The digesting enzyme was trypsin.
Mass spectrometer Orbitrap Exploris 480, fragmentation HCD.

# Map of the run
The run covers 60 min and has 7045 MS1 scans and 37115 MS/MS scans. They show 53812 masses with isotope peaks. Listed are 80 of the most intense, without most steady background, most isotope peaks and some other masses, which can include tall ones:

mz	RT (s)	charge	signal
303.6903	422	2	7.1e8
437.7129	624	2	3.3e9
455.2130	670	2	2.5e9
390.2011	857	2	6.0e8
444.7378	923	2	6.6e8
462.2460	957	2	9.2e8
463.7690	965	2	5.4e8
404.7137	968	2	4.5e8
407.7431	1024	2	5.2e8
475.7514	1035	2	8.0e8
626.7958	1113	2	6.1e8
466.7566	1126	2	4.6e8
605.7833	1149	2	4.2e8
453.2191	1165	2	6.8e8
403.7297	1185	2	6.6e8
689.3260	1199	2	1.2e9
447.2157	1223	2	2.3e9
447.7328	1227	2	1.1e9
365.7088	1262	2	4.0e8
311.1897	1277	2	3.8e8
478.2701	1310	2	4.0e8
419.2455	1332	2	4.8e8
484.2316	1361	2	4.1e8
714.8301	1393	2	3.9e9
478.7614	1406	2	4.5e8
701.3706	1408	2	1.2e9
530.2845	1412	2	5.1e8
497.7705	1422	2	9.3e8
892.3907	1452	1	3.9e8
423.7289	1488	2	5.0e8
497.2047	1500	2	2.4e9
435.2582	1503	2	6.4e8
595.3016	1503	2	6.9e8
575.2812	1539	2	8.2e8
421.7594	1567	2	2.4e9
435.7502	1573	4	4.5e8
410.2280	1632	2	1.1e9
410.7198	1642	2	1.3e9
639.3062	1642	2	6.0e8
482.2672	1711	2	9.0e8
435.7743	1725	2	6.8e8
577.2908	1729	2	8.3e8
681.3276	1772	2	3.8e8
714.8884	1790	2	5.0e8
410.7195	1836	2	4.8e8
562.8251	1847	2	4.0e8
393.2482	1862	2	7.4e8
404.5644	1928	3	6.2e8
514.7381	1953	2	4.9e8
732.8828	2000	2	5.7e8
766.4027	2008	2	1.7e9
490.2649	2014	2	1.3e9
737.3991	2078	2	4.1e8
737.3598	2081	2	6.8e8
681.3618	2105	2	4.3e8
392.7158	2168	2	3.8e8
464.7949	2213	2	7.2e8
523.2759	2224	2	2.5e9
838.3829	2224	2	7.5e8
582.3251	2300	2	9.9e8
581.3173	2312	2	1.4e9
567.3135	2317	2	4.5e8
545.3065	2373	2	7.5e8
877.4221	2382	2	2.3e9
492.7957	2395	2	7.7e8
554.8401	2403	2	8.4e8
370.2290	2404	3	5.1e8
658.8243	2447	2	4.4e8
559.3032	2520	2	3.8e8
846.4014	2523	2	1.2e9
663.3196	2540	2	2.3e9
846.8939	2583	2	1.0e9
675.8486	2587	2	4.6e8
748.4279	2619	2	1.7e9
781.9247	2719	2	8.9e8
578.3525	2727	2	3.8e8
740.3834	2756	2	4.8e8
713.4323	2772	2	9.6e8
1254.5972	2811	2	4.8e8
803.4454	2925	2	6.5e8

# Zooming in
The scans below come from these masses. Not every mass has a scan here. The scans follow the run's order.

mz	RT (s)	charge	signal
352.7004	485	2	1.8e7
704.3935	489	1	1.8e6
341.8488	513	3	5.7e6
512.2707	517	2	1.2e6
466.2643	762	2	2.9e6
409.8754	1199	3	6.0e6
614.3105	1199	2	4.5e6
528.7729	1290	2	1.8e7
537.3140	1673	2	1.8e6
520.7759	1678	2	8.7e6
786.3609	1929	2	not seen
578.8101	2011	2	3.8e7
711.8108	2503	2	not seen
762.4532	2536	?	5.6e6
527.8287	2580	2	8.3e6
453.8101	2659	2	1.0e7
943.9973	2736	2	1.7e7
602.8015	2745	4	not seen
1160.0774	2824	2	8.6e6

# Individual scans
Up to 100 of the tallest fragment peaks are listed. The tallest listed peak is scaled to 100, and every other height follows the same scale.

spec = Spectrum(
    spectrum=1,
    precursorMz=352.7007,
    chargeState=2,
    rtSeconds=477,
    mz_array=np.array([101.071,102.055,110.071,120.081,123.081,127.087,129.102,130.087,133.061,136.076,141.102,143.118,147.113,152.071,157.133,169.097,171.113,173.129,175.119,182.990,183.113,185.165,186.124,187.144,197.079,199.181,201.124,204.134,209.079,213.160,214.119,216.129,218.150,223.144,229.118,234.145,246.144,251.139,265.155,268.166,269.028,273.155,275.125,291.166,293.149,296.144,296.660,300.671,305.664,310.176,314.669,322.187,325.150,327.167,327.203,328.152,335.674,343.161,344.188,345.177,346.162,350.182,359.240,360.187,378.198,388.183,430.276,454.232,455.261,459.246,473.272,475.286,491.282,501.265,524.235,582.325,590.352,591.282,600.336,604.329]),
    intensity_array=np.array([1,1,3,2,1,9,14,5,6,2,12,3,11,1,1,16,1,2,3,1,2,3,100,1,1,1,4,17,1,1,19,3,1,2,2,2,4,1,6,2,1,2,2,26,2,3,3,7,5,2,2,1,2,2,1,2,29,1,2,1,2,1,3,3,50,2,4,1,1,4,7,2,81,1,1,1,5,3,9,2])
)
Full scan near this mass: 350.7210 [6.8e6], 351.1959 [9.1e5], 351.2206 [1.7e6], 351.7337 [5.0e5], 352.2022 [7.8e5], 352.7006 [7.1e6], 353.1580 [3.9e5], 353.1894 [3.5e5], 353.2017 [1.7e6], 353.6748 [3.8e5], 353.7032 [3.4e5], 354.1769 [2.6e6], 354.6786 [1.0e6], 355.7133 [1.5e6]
Assignment: NVLSSGK, confident
Fragment ions: 186.124 (a2), 491.282 (y5), 378.198 (y4), 291.166 (y3), 214.119 (b2), 204.134 (y2), 129.102 (y1-H2O), 147.113 (y1), 473.272 (y5-H2O), 590.352 (y6), 130.087 (y1-NH3), 246.144 (y5++), 201.124 (int. LS), 185.165 (int. VL-CO), 360.187 (y4-H2O), 273.155 (y3-H2O), 310.176 (b3-NH3), 344.188 (precursor-NH3++), 173.129 (int. LS-CO), 183.113 (int. LS-H2O), 327.203 (b3), 345.177 (int. LSSG), 213.160 (int. VL), 501.265 (b5)

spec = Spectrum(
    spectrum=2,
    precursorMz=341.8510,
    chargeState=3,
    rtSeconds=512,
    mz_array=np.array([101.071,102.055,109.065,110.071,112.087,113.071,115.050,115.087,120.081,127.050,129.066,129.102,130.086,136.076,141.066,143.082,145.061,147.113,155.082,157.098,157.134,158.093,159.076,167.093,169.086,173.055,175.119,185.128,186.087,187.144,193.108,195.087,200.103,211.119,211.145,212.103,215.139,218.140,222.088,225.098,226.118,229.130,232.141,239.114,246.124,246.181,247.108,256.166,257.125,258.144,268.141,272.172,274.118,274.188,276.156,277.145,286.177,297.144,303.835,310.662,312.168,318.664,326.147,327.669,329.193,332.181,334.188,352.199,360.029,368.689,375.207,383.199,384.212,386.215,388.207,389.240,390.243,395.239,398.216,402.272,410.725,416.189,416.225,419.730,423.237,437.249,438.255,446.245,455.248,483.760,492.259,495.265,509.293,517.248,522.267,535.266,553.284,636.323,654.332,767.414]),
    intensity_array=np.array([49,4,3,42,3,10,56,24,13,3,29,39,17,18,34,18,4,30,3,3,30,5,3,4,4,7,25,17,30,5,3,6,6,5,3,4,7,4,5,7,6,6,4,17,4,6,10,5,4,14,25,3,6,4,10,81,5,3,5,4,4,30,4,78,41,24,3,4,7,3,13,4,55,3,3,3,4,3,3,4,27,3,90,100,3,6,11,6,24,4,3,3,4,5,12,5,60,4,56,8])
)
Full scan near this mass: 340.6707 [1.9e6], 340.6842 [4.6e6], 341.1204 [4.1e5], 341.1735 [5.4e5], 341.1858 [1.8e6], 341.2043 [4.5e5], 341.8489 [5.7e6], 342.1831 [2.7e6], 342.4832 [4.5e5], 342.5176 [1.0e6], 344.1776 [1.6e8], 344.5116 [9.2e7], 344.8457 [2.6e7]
Assignment: GGAALTHSPGR, fairly confident
Fragment ions: 419.730 (y8++), 416.225 (y4), 277.145 (y5++), 327.669 (y6++), 553.284 (y5), 115.050 (b2), 654.332 (y6), 384.212 (y7++), 101.071 (int. GA-CO), 110.071 (immonium H), 329.193 (y3), 186.087 (b3), 318.664 (y6-H2O++), 157.134 (int. AL-CO), 129.066 (int. GA), 410.725 (y8-H2O++), 175.119 (y1), 268.141 (y5-H2O++), 455.248 (y9++), 115.087 (int. AA-CO), 143.082 (int. AA), 185.128 (int. AL), 239.114 (b4-H2O), 375.207 (y7-H2O++), 767.414 (y7), 215.139 (int. LT), 225.098 (int. HS), 200.103 (y4-NH3++), 446.245 (y9-H2O++), 229.130 (a4), 187.144 (int. LT-CO), 256.166 (int. AAL), 158.093 (a3), 303.835 (y9+++), 286.177 (int. ALT), 636.323 (y6-H2O), 232.141 (y2), 257.125 (b4), 483.760 (y10++), 326.147 (int. THS), 312.168 (y3-NH3), 352.199 (b5-H2O), 112.087 (immonium R-NH3), 155.082 (int. PG), 398.216 (y4-H2O), 423.237 (int. ALTH)

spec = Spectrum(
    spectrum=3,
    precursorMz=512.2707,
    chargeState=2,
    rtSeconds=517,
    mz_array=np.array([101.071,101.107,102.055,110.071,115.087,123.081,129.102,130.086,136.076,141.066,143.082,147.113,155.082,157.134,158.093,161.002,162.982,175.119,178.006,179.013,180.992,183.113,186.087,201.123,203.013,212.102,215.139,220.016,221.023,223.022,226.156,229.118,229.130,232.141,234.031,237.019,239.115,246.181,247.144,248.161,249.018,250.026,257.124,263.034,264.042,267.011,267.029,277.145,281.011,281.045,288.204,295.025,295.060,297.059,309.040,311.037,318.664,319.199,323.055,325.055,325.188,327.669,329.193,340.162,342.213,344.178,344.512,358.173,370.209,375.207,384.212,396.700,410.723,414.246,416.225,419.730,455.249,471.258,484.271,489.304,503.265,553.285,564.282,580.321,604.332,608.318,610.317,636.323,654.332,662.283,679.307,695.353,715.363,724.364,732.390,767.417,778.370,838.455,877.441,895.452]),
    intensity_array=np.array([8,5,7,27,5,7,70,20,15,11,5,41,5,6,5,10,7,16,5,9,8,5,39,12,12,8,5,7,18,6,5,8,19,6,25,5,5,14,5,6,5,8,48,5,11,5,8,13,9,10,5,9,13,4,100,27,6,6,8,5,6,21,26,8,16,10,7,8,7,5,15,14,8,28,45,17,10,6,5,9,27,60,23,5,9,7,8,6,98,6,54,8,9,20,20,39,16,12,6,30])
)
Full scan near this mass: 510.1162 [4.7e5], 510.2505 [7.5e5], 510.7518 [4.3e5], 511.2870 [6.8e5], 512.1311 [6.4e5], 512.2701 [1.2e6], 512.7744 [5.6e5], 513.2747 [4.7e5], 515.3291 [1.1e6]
Same neutral mass as scan 2, in a different charge state and at about the same time. Recurring here: scan 2's y5, y5++, y6, y6++, y7, y7++, y8++ and y9++.
Assignment: GGAALTHSPGR, confident
Fragment ions: 654.332 (y6), 553.285 (y5), 257.124 (b4), 416.225 (y4), 186.087 (b3), 767.417 (y7), 503.265 (precursor-H2O++), 110.071 (immonium H), 329.193 (y3), 327.669 (y6++), 229.130 (a4), 419.730 (y8++), 175.119 (y1), 342.213 (a5), 384.212 (y7++), 396.700 (b9++), 277.145 (y5++), 838.455 (y8), 455.249 (y9++), 695.353 (b8), 410.723 (y8-H2O++), 608.318 (b7), 370.209 (b5), 318.664 (y6-H2O++), 636.323 (y6-H2O), 232.141 (y2), 471.258 (b6), 158.093 (a3), 239.115 (b4-H2O), 375.207 (y7-H2O++), 580.321 (a7)
Probably co-isolated: KYQDSGVVK/2 at m/z 512.28, with 147.113 (y1), 246.181 (y2), 489.304 (y5), 604.332 (y6), 679.307 (b6), 732.390 (y7), 778.370 (b7), 877.441 (b8), 895.452 (y8)

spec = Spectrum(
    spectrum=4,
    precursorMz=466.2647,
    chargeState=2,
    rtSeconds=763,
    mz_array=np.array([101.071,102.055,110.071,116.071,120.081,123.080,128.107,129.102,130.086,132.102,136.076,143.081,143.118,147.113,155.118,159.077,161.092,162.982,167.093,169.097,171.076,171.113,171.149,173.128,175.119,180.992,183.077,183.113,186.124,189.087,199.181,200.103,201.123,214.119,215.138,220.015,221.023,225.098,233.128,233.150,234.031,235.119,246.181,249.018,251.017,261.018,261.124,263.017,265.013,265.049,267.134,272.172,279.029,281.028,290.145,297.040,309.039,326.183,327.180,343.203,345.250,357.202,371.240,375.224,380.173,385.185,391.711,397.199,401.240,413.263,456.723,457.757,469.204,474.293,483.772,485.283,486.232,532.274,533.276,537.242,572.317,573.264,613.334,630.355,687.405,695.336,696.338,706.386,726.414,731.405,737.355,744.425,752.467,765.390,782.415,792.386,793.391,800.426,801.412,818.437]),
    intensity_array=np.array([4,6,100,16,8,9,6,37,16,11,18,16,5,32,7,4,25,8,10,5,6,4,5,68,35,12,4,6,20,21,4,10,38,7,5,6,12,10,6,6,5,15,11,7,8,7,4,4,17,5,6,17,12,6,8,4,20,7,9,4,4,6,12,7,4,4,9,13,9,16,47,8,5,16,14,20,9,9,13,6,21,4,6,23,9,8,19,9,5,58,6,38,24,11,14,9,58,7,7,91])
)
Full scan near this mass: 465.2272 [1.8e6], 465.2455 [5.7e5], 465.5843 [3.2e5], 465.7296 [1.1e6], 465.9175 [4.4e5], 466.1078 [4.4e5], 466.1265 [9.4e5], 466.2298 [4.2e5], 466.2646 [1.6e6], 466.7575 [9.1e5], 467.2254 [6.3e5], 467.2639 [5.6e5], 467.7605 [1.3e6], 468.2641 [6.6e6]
Assignment: ISTGNNVVK, fairly confident
Fragment ions: 818.437 (y8), 173.128 (a2), 731.405 (y7), 201.123 (b2), 129.102 (y1-H2O), 147.113 (y1), 630.355 (y6), 130.086 (y1-NH3), 246.181 (y2), 800.426 (y8-H2O), 801.412 (y8-NH3), 613.334 (y6-NH3), 357.202 (y7-H2O++), 183.113 (b2-H2O), 345.250 (y3), 385.185 (int. GNNV)

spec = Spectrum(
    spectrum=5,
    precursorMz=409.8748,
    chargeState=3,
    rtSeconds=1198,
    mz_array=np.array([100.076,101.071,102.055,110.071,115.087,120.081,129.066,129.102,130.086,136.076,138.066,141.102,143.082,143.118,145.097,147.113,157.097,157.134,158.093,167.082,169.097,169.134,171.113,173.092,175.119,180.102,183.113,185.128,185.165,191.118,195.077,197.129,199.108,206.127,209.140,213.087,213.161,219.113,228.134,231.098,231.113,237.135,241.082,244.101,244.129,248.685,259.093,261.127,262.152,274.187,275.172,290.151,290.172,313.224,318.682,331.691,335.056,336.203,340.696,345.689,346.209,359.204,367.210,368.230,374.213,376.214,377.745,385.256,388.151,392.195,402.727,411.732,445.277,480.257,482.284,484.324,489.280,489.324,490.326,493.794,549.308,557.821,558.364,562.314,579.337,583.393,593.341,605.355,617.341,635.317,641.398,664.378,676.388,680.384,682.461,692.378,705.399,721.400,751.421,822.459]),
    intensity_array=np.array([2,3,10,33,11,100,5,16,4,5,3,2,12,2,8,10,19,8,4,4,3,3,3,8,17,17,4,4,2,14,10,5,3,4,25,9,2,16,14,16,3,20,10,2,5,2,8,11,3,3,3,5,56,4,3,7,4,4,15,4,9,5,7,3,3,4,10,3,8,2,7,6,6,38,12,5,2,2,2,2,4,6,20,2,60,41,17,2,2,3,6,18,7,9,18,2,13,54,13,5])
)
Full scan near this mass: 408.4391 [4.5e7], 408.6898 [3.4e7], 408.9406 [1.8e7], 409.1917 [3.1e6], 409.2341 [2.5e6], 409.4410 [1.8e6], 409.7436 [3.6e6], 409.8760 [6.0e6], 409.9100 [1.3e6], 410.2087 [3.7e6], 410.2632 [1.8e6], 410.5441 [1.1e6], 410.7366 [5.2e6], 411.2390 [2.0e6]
Assignment: EEFAATPAHVR, confident
Fragment ions: 120.081 (immonium F), 579.337 (y5), 290.172 (y5++), 110.071 (immonium H), 175.119 (y1), 231.098 (a2), 340.696 (y6++), 751.421 (y7), 482.284 (y4), 241.082 (b2-H2O), 102.055 (a1), 680.384 (y6), 388.151 (b3-H2O), 259.093 (b2), 367.210 (y7-H2O++), 402.727 (y8-H2O++), 331.691 (y6-H2O++), 411.732 (y8++), 244.129 (int. AAT), 290.151 (int. FAA), 822.459 (y8), 206.127 (y3++), 158.093 (y1-NH3), 376.214 (y7++), 274.187 (y2), 562.314 (y5-NH3)
Probably co-isolated: HVVVPLR/2 at m/z 410.26, with 237.135 (b2), 336.203 (b3), 385.256 (y3), 484.324 (y4), 583.393 (y5), 682.461 (y6)

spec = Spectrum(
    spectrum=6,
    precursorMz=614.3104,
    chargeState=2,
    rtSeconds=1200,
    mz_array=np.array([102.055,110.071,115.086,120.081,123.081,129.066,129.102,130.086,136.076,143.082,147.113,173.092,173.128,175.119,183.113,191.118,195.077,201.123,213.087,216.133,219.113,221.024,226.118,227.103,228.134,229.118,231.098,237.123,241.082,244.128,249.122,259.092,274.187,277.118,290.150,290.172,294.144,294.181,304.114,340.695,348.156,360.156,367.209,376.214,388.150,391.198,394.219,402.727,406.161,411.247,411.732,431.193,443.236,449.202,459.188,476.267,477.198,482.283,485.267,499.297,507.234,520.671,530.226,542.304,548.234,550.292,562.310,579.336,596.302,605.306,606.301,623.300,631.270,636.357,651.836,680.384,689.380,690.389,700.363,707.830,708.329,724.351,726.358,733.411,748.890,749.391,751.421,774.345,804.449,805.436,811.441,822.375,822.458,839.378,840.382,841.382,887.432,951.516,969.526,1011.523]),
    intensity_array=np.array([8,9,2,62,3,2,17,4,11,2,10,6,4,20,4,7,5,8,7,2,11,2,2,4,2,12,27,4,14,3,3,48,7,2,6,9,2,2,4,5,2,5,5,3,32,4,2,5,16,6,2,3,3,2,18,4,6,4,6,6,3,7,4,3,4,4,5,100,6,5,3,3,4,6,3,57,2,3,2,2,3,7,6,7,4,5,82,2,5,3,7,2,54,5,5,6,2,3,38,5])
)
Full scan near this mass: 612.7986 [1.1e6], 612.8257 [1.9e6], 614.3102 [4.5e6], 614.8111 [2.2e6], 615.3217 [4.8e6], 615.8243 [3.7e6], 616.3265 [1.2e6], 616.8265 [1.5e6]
The same neutral mass as scan 5, at another charge and at about the same time. Shared peaks include scan 5's y5, y5++, y6, y6++, y7, y7++, y8 and y8++.
Assignment: EEFAATPAHVR, confident
Fragment ions: 579.336 (y5), 751.421 (y7), 120.081 (immonium F), 680.384 (y6), 822.458 (y8), 259.092 (b2), 969.526 (y9), 388.150 (b3-H2O), 231.098 (a2), 175.119 (y1), 459.188 (b4-H2O), 406.161 (b3), 241.082 (b2-H2O), 219.113 (int. FA), 290.172 (y5++), 110.071 (immonium H), 102.055 (a1), 274.187 (y2), 733.411 (y7-H2O), 191.118 (int. FA-CO), 173.092 (int. AT), 485.267 (y9++), 411.247 (y3), 290.150 (int. FAA), 477.198 (b4), 605.306 (precursor-H2O++), 367.209 (y7-H2O++), 402.727 (y8-H2O++), 562.310 (y5-NH3), 804.449 (y8-H2O), 340.695 (y6++), 482.283 (y4), 530.226 (b5-H2O), 631.270 (b6-H2O), 391.198 (int. FAAT), 548.234 (b5), 244.128 (int. AAT), 249.122 (int. EF-CO), 805.436 (y8-NH3), 376.214 (y7++), 951.516 (y9-H2O), 348.156 (int. EFA), 449.202 (a4), 411.732 (y8++), 115.086 (int. AA-CO), 277.118 (int. EF), 226.118 (int. AAT-H2O), 143.082 (int. AA), 394.219 (y3-NH3)

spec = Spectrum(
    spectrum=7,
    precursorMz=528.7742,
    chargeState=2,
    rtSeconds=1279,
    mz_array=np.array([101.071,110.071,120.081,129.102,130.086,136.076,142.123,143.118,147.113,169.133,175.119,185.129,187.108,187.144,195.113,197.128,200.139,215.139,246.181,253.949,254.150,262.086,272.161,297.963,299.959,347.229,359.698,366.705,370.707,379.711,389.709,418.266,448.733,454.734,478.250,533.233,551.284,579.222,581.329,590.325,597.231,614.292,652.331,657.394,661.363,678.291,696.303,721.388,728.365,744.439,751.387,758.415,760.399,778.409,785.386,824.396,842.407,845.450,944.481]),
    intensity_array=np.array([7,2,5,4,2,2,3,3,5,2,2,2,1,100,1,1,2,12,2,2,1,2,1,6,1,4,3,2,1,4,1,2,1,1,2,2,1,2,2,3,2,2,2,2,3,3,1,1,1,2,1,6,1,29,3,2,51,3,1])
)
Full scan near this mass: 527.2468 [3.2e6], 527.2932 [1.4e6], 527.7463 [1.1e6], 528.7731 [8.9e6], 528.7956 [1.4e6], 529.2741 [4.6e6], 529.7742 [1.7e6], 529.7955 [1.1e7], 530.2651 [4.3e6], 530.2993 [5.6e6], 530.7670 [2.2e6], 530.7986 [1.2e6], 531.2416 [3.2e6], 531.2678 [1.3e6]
Assignment: TIGGM[+15.9949]YATVK, confident
Fragment ions: 187.144 (a2), 842.407 (y8), 778.409 (y8-CH4SO), 215.139 (b2), 147.113 (y1), 347.229 (y3), 129.102 (y1-H2O), 785.386 (y7), 478.250 (y9++), 418.266 (y4), 824.396 (y8-H2O), 130.086 (y1-NH3), 136.076 (immonium Y), 581.329 (y5), 246.181 (y2), 262.086 (int. GGM[+15.9949]), 721.388 (y7-CH4SO), 254.150 (b3-H2O), 197.128 (b2-H2O), 272.161 (b3), 728.365 (y6)

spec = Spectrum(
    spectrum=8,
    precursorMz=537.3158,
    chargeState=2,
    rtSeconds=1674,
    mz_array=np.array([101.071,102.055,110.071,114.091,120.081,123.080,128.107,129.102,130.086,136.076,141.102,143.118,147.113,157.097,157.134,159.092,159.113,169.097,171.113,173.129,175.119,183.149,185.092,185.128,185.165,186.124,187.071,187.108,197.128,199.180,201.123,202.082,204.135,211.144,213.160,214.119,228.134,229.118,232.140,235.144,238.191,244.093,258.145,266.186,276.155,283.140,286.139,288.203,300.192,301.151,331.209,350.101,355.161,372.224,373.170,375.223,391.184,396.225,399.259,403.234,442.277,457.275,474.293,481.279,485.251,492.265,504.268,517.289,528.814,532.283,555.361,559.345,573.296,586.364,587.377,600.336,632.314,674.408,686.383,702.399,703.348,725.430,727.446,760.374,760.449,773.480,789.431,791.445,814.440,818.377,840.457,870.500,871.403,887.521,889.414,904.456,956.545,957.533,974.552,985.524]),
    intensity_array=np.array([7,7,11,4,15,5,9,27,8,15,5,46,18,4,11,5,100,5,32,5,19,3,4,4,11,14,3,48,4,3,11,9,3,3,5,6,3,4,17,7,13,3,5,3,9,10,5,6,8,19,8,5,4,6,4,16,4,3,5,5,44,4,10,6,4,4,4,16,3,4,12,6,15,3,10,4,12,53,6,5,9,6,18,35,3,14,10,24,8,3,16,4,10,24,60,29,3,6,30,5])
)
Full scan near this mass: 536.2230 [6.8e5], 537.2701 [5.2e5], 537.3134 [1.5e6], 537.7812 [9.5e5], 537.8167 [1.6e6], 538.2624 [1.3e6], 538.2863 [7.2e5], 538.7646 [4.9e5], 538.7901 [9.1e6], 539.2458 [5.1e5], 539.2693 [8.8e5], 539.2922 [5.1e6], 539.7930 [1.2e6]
Assignment: VSNVSLVVEK, confident
Fragment ions: 159.113 (a2), 674.408 (y6), 187.108 (b2), 974.552 (y9), 129.102 (y1-H2O), 887.521 (y8), 301.151 (b3), 147.113 (y1), 375.223 (y3), 773.480 (y7), 283.140 (b3-H2O), 587.377 (y5), 474.293 (y4), 276.155 (y2), 300.192 (int. VSL), 130.086 (y1-NH3), 102.055 (immonium E), 957.533 (y9-NH3), 258.145 (y2-H2O), 399.259 (int. VSLV), 169.097 (b2-H2O), 600.336 (b6), 870.500 (y8-NH3), 956.545 (y9-H2O)

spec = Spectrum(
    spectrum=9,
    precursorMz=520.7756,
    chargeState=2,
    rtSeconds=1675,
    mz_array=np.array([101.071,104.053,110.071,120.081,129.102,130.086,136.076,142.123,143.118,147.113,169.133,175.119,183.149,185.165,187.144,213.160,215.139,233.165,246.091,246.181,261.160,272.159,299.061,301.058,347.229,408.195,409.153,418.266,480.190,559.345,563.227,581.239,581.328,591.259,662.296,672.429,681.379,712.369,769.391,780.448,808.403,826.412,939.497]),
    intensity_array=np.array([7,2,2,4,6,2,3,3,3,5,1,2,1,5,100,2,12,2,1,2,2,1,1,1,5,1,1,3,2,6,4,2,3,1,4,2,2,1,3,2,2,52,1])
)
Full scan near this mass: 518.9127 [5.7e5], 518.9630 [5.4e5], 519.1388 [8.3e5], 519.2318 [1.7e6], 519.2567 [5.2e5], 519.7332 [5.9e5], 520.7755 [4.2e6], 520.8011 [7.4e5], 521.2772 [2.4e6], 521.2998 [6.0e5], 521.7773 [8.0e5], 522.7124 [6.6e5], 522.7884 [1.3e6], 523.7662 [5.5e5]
Against scan 7, this peptide measures about 16.00 Da lighter. Recurring here: that scan's b2, b3, y1, y2, y3, y4 and y5. Shifted by that mass: that scan's y6 to 712.369, y7 to 769.391, y8 to 826.412.
Assignment: TIGGMYATVK, confident
Fragment ions: 187.144 (a2), 826.412 (y8), 215.139 (b2), 129.102 (y1-H2O), 347.229 (y3), 147.113 (y1), 136.076 (immonium Y), 581.328 (y5), 769.391 (y7), 418.266 (y4), 246.181 (y2), 808.403 (y8-H2O), 104.053 (immonium M), 130.086 (y1-NH3), 409.153 (int. GGMY), 939.497 (y9), 246.091 (int. GGM), 712.369 (y6), 272.159 (b3)

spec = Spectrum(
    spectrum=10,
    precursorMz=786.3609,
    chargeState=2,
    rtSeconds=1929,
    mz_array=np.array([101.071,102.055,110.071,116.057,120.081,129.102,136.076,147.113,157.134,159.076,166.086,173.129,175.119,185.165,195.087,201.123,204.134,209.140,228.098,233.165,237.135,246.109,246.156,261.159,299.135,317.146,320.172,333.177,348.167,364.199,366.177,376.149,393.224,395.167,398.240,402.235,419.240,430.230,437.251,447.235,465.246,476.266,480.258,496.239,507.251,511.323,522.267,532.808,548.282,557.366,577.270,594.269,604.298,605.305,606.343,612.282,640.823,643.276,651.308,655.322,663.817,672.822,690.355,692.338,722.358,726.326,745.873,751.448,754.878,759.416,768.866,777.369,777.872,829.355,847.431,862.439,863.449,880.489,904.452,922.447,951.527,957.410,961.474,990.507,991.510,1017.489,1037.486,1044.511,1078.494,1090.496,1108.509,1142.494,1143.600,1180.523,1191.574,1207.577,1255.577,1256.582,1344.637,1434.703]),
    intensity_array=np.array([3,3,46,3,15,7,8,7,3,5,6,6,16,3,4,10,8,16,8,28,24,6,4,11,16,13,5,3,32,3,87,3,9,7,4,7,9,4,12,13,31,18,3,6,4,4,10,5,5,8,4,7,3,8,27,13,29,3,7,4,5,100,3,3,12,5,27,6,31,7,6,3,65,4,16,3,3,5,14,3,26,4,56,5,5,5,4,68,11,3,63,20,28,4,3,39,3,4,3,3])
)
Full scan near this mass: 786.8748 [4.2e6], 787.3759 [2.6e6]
Assignment: TGSAIGQQWM[+15.9949]YEGK, fairly confident
Fragment ions: 1142.494 (y9), 299.135 (b4-H2O), 317.146 (b4), 1078.494 (y9-CH4SO), 136.076 (immonium Y), 228.098 (b3-H2O), 204.134 (y2), 402.235 (a5), 147.113 (y1), 129.102 (y1-H2O), 496.239 (y4), 246.109 (b3), 159.076 (b2), 663.817 (y11++), 829.355 (y6), 1256.582 (y10 13C), 957.410 (y7), 430.230 (b5), 1255.577 (y10), 101.071 (immonium Q), 102.055 (immonium E), 1191.574 (y10-CH4SO), 643.276 (y5), 333.177 (y3)

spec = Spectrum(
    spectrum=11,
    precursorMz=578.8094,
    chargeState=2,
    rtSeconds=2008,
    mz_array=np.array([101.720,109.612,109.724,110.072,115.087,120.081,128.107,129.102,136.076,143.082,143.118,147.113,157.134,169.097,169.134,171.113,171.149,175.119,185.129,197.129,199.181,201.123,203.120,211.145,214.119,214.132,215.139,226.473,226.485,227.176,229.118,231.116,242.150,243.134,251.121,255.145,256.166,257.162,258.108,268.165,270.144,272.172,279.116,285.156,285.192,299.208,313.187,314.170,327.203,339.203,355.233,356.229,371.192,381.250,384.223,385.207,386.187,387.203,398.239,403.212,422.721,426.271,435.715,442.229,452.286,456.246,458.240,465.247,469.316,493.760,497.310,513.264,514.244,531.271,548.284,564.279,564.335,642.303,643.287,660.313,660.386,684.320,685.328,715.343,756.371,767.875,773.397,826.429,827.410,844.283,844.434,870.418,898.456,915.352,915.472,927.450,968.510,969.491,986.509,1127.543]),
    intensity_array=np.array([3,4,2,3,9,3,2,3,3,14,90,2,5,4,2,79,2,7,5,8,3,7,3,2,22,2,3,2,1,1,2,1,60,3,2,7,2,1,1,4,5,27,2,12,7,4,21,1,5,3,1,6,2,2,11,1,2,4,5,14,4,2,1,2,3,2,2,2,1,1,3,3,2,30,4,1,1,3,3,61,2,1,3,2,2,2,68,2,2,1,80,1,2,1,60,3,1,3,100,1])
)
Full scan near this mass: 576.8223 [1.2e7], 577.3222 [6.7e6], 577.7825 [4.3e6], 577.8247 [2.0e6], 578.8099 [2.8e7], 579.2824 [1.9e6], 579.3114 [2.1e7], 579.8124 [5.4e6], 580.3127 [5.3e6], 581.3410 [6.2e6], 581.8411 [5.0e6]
Assignment: AVAAALEQMPR, confident
Fragment ions: 986.509 (y9), 143.118 (a2), 844.434 (y7), 171.113 (b2), 773.397 (y6), 660.313 (y5), 915.472 (y8), 242.150 (b3), 531.271 (y4), 272.172 (y2), 214.119 (int. AAA), 313.187 (b4), 403.212 (y3), 143.082 (int. AA), 384.223 (b5), 115.087 (int. AA-CO), 175.119 (y1), 255.145 (y2-NH3), 285.192 (a4), 356.229 (a5), 327.203 (int. AAAL), 185.129 (int. AL), 157.134 (int. AL-CO), 387.203 (y6++), 422.721 (y7++), 642.303 (y5-H2O), 243.134 (int. LE), 513.264 (y4-H2O), 497.310 (b6), 643.287 (y5-NH3), 969.491 (y9-NH3), 215.139 (int. LE-CO), 386.187 (y3-NH3), 256.166 (int. AAL), 756.371 (y6-NH3), 827.410 (y7-NH3), 514.244 (y4-NH3), 826.429 (y7-H2O), 371.192 (int. LEQ), 442.229 (int. ALEQ), 458.240 (y8++), 314.170 (int. ALE), 493.760 (y9++), 469.316 (a6), 258.108 (int. EQ), 385.207 (int. AALE)

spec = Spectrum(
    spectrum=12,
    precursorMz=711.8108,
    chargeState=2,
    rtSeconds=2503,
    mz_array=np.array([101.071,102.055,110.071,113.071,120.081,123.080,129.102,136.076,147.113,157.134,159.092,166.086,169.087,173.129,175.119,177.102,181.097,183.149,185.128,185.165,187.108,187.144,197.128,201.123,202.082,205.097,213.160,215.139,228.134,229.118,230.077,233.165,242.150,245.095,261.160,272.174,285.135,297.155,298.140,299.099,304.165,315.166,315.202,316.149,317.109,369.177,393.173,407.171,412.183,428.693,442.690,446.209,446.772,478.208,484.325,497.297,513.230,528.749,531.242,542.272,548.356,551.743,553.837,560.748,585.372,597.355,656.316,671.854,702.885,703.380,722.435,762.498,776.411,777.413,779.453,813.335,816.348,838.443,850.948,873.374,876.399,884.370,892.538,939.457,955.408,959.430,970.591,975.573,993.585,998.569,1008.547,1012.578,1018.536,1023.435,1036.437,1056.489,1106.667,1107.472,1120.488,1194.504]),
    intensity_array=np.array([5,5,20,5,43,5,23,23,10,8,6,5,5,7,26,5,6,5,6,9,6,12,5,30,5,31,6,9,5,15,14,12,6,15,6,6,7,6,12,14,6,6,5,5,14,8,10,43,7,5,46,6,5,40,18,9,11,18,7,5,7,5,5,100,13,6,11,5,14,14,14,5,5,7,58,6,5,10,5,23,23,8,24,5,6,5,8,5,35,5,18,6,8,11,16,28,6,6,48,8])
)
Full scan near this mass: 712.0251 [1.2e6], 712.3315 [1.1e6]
Assignment: DLSAYGFDDYTR, confident
Fragment ions: 120.081 (immonium F), 201.123 (a2), 175.119 (y1), 873.374 (y7), 136.076 (immonium Y), 1036.437 (y8), 229.118 (b2), 298.140 (b3-H2O), 1194.504 (y10), 369.177 (b4-H2O), 1107.472 (y9), 816.348 (y6), 316.149 (b3)

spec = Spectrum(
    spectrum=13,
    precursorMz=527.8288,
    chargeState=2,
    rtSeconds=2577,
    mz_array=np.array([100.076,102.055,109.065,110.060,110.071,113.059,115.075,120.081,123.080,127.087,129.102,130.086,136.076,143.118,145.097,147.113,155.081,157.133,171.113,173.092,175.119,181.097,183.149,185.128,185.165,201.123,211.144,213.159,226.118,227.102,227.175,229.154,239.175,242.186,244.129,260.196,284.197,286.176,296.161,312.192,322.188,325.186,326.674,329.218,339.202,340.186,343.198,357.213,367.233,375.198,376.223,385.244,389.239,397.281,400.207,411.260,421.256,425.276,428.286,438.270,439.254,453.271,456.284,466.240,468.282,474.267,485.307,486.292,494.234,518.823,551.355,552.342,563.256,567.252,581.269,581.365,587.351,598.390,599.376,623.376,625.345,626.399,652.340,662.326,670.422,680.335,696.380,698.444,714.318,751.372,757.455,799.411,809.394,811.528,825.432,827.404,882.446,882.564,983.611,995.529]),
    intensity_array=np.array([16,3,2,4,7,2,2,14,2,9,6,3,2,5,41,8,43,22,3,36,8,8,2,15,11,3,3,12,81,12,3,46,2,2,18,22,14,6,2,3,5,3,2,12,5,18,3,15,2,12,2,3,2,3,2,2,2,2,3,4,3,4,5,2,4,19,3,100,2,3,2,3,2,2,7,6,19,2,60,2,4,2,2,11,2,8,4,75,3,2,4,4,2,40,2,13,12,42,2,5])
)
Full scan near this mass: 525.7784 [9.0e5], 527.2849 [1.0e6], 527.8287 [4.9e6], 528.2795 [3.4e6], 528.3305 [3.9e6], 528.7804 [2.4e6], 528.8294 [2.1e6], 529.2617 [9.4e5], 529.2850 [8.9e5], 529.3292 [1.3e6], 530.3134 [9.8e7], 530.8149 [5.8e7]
Assignment: ATALVLPELK, confident
Fragment ions: 486.292 (y4), 226.118 (b3-H2O), 698.444 (y6), 599.376 (y5), 155.081 (b2-H2O), 882.564 (y8), 145.097 (a2), 811.528 (y7), 173.092 (b2), 157.133 (int. AL-CO), 260.196 (y2), 340.186 (int. LPE), 244.129 (b3), 185.128 (int. AL), 357.213 (b4), 284.197 (int. ALV), 329.218 (a4), 227.102 (int. PE), 213.159 (int. LV), 185.165 (int. LV-CO), 147.113 (y1), 129.102 (y1-H2O), 286.176 (int. TAL), 581.365 (y5-H2O), 339.202 (b4-H2O), 456.284 (b5), 468.282 (y4-H2O), 438.270 (b5-H2O), 453.271 (int. LPEL), 439.254 (int. VLPE), 385.244 (int. TALV), 518.823 (precursor-H2O++), 428.286 (a5), 130.086 (y1-NH3), 102.055 (immonium E), 397.281 (int. ALVL), 211.144 (int. LP), 389.239 (y3), 242.186 (y2-H2O), 983.611 (y9), 551.355 (b6-H2O), 183.149 (int. LP-CO)

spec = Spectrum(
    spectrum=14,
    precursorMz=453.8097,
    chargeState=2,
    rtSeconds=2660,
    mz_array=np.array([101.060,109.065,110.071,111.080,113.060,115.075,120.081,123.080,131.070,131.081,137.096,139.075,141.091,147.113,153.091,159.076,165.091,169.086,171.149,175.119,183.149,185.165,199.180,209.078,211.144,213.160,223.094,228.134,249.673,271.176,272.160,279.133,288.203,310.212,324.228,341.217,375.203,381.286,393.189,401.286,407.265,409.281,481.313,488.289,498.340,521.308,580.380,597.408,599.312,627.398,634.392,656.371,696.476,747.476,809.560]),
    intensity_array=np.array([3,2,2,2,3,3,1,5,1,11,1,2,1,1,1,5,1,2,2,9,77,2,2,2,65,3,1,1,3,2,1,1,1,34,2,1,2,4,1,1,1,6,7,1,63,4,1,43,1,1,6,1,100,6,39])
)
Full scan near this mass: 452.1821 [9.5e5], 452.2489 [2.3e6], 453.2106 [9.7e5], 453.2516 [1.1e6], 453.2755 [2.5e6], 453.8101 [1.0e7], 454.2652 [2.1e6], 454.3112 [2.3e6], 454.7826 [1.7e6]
Assignment: PLVVPILR, confident
Fragment ions: 696.476 (y6), 183.149 (a2), 211.144 (b2), 498.340 (y4), 597.408 (y5), 809.560 (y7), 310.212 (b3), 175.119 (y1), 481.313 (y4-NH3), 409.281 (b4), 381.286 (a4), 213.160 (int. LV), 249.673 (y4++), 271.176 (y2-NH3), 185.165 (int. LV-CO), 324.228 (int. PIL), 580.380 (y5-NH3), 401.286 (y3), 288.203 (y2)

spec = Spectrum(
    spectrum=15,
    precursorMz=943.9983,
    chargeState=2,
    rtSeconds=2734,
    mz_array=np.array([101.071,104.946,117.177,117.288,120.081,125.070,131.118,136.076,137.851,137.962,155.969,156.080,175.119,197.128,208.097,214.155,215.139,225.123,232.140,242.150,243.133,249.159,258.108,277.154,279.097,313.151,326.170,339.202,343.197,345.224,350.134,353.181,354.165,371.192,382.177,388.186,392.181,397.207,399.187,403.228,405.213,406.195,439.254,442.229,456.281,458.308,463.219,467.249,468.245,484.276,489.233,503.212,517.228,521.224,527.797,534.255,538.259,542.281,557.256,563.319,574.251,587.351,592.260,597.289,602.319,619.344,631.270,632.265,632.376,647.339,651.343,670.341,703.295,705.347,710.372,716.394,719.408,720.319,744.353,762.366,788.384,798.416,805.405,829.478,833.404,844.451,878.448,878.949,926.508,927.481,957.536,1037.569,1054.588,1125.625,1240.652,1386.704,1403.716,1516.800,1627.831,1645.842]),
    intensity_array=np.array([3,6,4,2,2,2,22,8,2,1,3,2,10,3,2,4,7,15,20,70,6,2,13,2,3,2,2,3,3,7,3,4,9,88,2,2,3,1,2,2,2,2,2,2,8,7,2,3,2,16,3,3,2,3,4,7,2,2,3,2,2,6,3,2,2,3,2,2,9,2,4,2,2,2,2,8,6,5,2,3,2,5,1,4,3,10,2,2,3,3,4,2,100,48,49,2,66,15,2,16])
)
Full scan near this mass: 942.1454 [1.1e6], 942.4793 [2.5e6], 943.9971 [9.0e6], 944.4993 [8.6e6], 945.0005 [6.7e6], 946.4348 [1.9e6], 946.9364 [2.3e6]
Assignment: LQEIYDAPIQEELIGR, confident
Fragment ions: 1054.588 (y9), 371.192 (b3), 242.150 (b2), 1403.716 (y12), 1240.652 (y11), 1125.625 (y10), 232.140 (y2), 1645.842 (y14), 484.276 (b4), 225.123 (b2-NH3), 1516.800 (y13), 258.108 (int. QE), 175.119 (y1), 844.451 (y7), 354.165 (b3-NH3), 136.076 (immonium Y), 456.281 (a4), 716.394 (y6), 345.224 (y3), 534.255 (int. QEIY), 458.308 (y4), 215.139 (int. EI-CO), 587.351 (y5), 243.133 (int. EI), 353.181 (b3-H2O), 957.536 (y8), 527.797 (y9++), 214.155 (a2), 279.097 (int. YD), 833.404 (b7), 521.224 (int. EIYD), 762.366 (b6), 350.134 (int. YDA), 339.202 (int. PIQ), 343.197 (a3), 467.249 (b4-NH3), 101.071 (immonium Q), 392.181 (int. IYD), 619.344 (a5), 1627.831 (y14-H2O), 647.339 (b5), 878.949 (y15-H2O++ 13C), 463.219 (int. IYDA), 710.372 (int. PIQEEL), 388.186 (int. EIY-H2O), 249.159 (int. IY-CO), 277.154 (int. IY), 1037.569 (y9-NH3), 597.289 (int. PIQEE), 406.195 (int. EIY), 744.353 (b6-H2O), 878.448 (y15-H2O++), 468.245 (int. PIQE), 563.319 (y10++), 805.405 (a7), 397.207 (int. DAPI)

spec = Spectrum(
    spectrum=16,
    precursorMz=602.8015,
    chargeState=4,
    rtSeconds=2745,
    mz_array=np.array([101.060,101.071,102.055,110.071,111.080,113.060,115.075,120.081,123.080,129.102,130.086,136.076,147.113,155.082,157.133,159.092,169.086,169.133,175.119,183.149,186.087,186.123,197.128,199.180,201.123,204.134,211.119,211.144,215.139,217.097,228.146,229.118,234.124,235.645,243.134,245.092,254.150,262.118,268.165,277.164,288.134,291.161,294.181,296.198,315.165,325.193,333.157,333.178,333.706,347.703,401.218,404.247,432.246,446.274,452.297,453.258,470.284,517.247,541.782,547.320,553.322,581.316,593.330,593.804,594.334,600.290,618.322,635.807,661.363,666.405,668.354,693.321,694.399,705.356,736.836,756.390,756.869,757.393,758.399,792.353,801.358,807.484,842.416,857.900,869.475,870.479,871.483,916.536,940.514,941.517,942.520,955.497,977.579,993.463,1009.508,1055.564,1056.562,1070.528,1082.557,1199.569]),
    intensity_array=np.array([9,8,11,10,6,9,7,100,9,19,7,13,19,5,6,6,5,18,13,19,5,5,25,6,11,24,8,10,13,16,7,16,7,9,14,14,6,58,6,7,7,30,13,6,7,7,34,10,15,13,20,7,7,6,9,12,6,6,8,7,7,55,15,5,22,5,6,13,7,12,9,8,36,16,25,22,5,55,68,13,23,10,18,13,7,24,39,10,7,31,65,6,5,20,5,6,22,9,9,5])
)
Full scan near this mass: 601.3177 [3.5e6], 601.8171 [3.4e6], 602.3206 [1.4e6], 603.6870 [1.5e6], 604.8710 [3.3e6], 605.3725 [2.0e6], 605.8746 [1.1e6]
Assignment: ARPQQILESDAEDIHSWVEGK, confident
Fragment ions: 581.316 (b5), 694.399 (b6), 291.161 (b5++), 736.836 (y13++), 204.134 (y2), 801.358 (y14++), 129.102 (y1-H2O), 147.113 (y1), 842.416 (y7), 705.356 (y6), 792.353 (y14-H2O++), 347.703 (b6++), 635.807 (y11++), 857.900 (y15++), 453.258 (b4), 666.405 (a6), 102.055 (immonium E), 807.484 (b7), 333.178 (y3), 110.071 (immonium H), 1070.528 (y9), 101.071 (immonium Q), 693.321 (y12++), 211.119 (b2-NH3), 228.146 (b2), 432.246 (y4), 404.247 (b7++), 315.165 (y3-H2O), 130.086 (y1-NH3), 553.322 (a5), 955.497 (y8), 618.322 (y5), 159.092 (immonium W), 186.123 (y2-H2O), 1199.569 (y10), 600.290 (y10++)
Probably co-isolated: FNALYGEIFK/2 at m/z 601.32, with 262.118 (b2), 294.181 (y2), 333.157 (b3), 593.330 (y5), 756.390 (y6), 869.475 (y7), 940.514 (y8)

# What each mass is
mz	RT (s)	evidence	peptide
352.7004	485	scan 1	NVLSSGK
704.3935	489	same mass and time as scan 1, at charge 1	NVLSSGK
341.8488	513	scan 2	GGAALTHSPGR
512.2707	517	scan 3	GGAALTHSPGR
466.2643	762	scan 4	ISTGNNVVK
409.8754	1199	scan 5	EEFAATPAHVR
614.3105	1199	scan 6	EEFAATPAHVR
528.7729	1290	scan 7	TIGGM[+15.9949]YATVK
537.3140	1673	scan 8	VSNVSLVVEK
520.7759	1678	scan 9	TIGGMYATVK
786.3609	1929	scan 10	TGSAIGQQWM[+15.9949]YEGK
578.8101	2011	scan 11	AVAAALEQMPR
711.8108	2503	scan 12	DLSAYGFDDYTR
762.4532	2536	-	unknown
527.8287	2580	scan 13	ATALVLPELK
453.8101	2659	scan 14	PLVVPILR
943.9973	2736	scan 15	LQEIYDAPIQEELIGR
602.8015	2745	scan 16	ARPQQILESDAEDIHSWVEGK
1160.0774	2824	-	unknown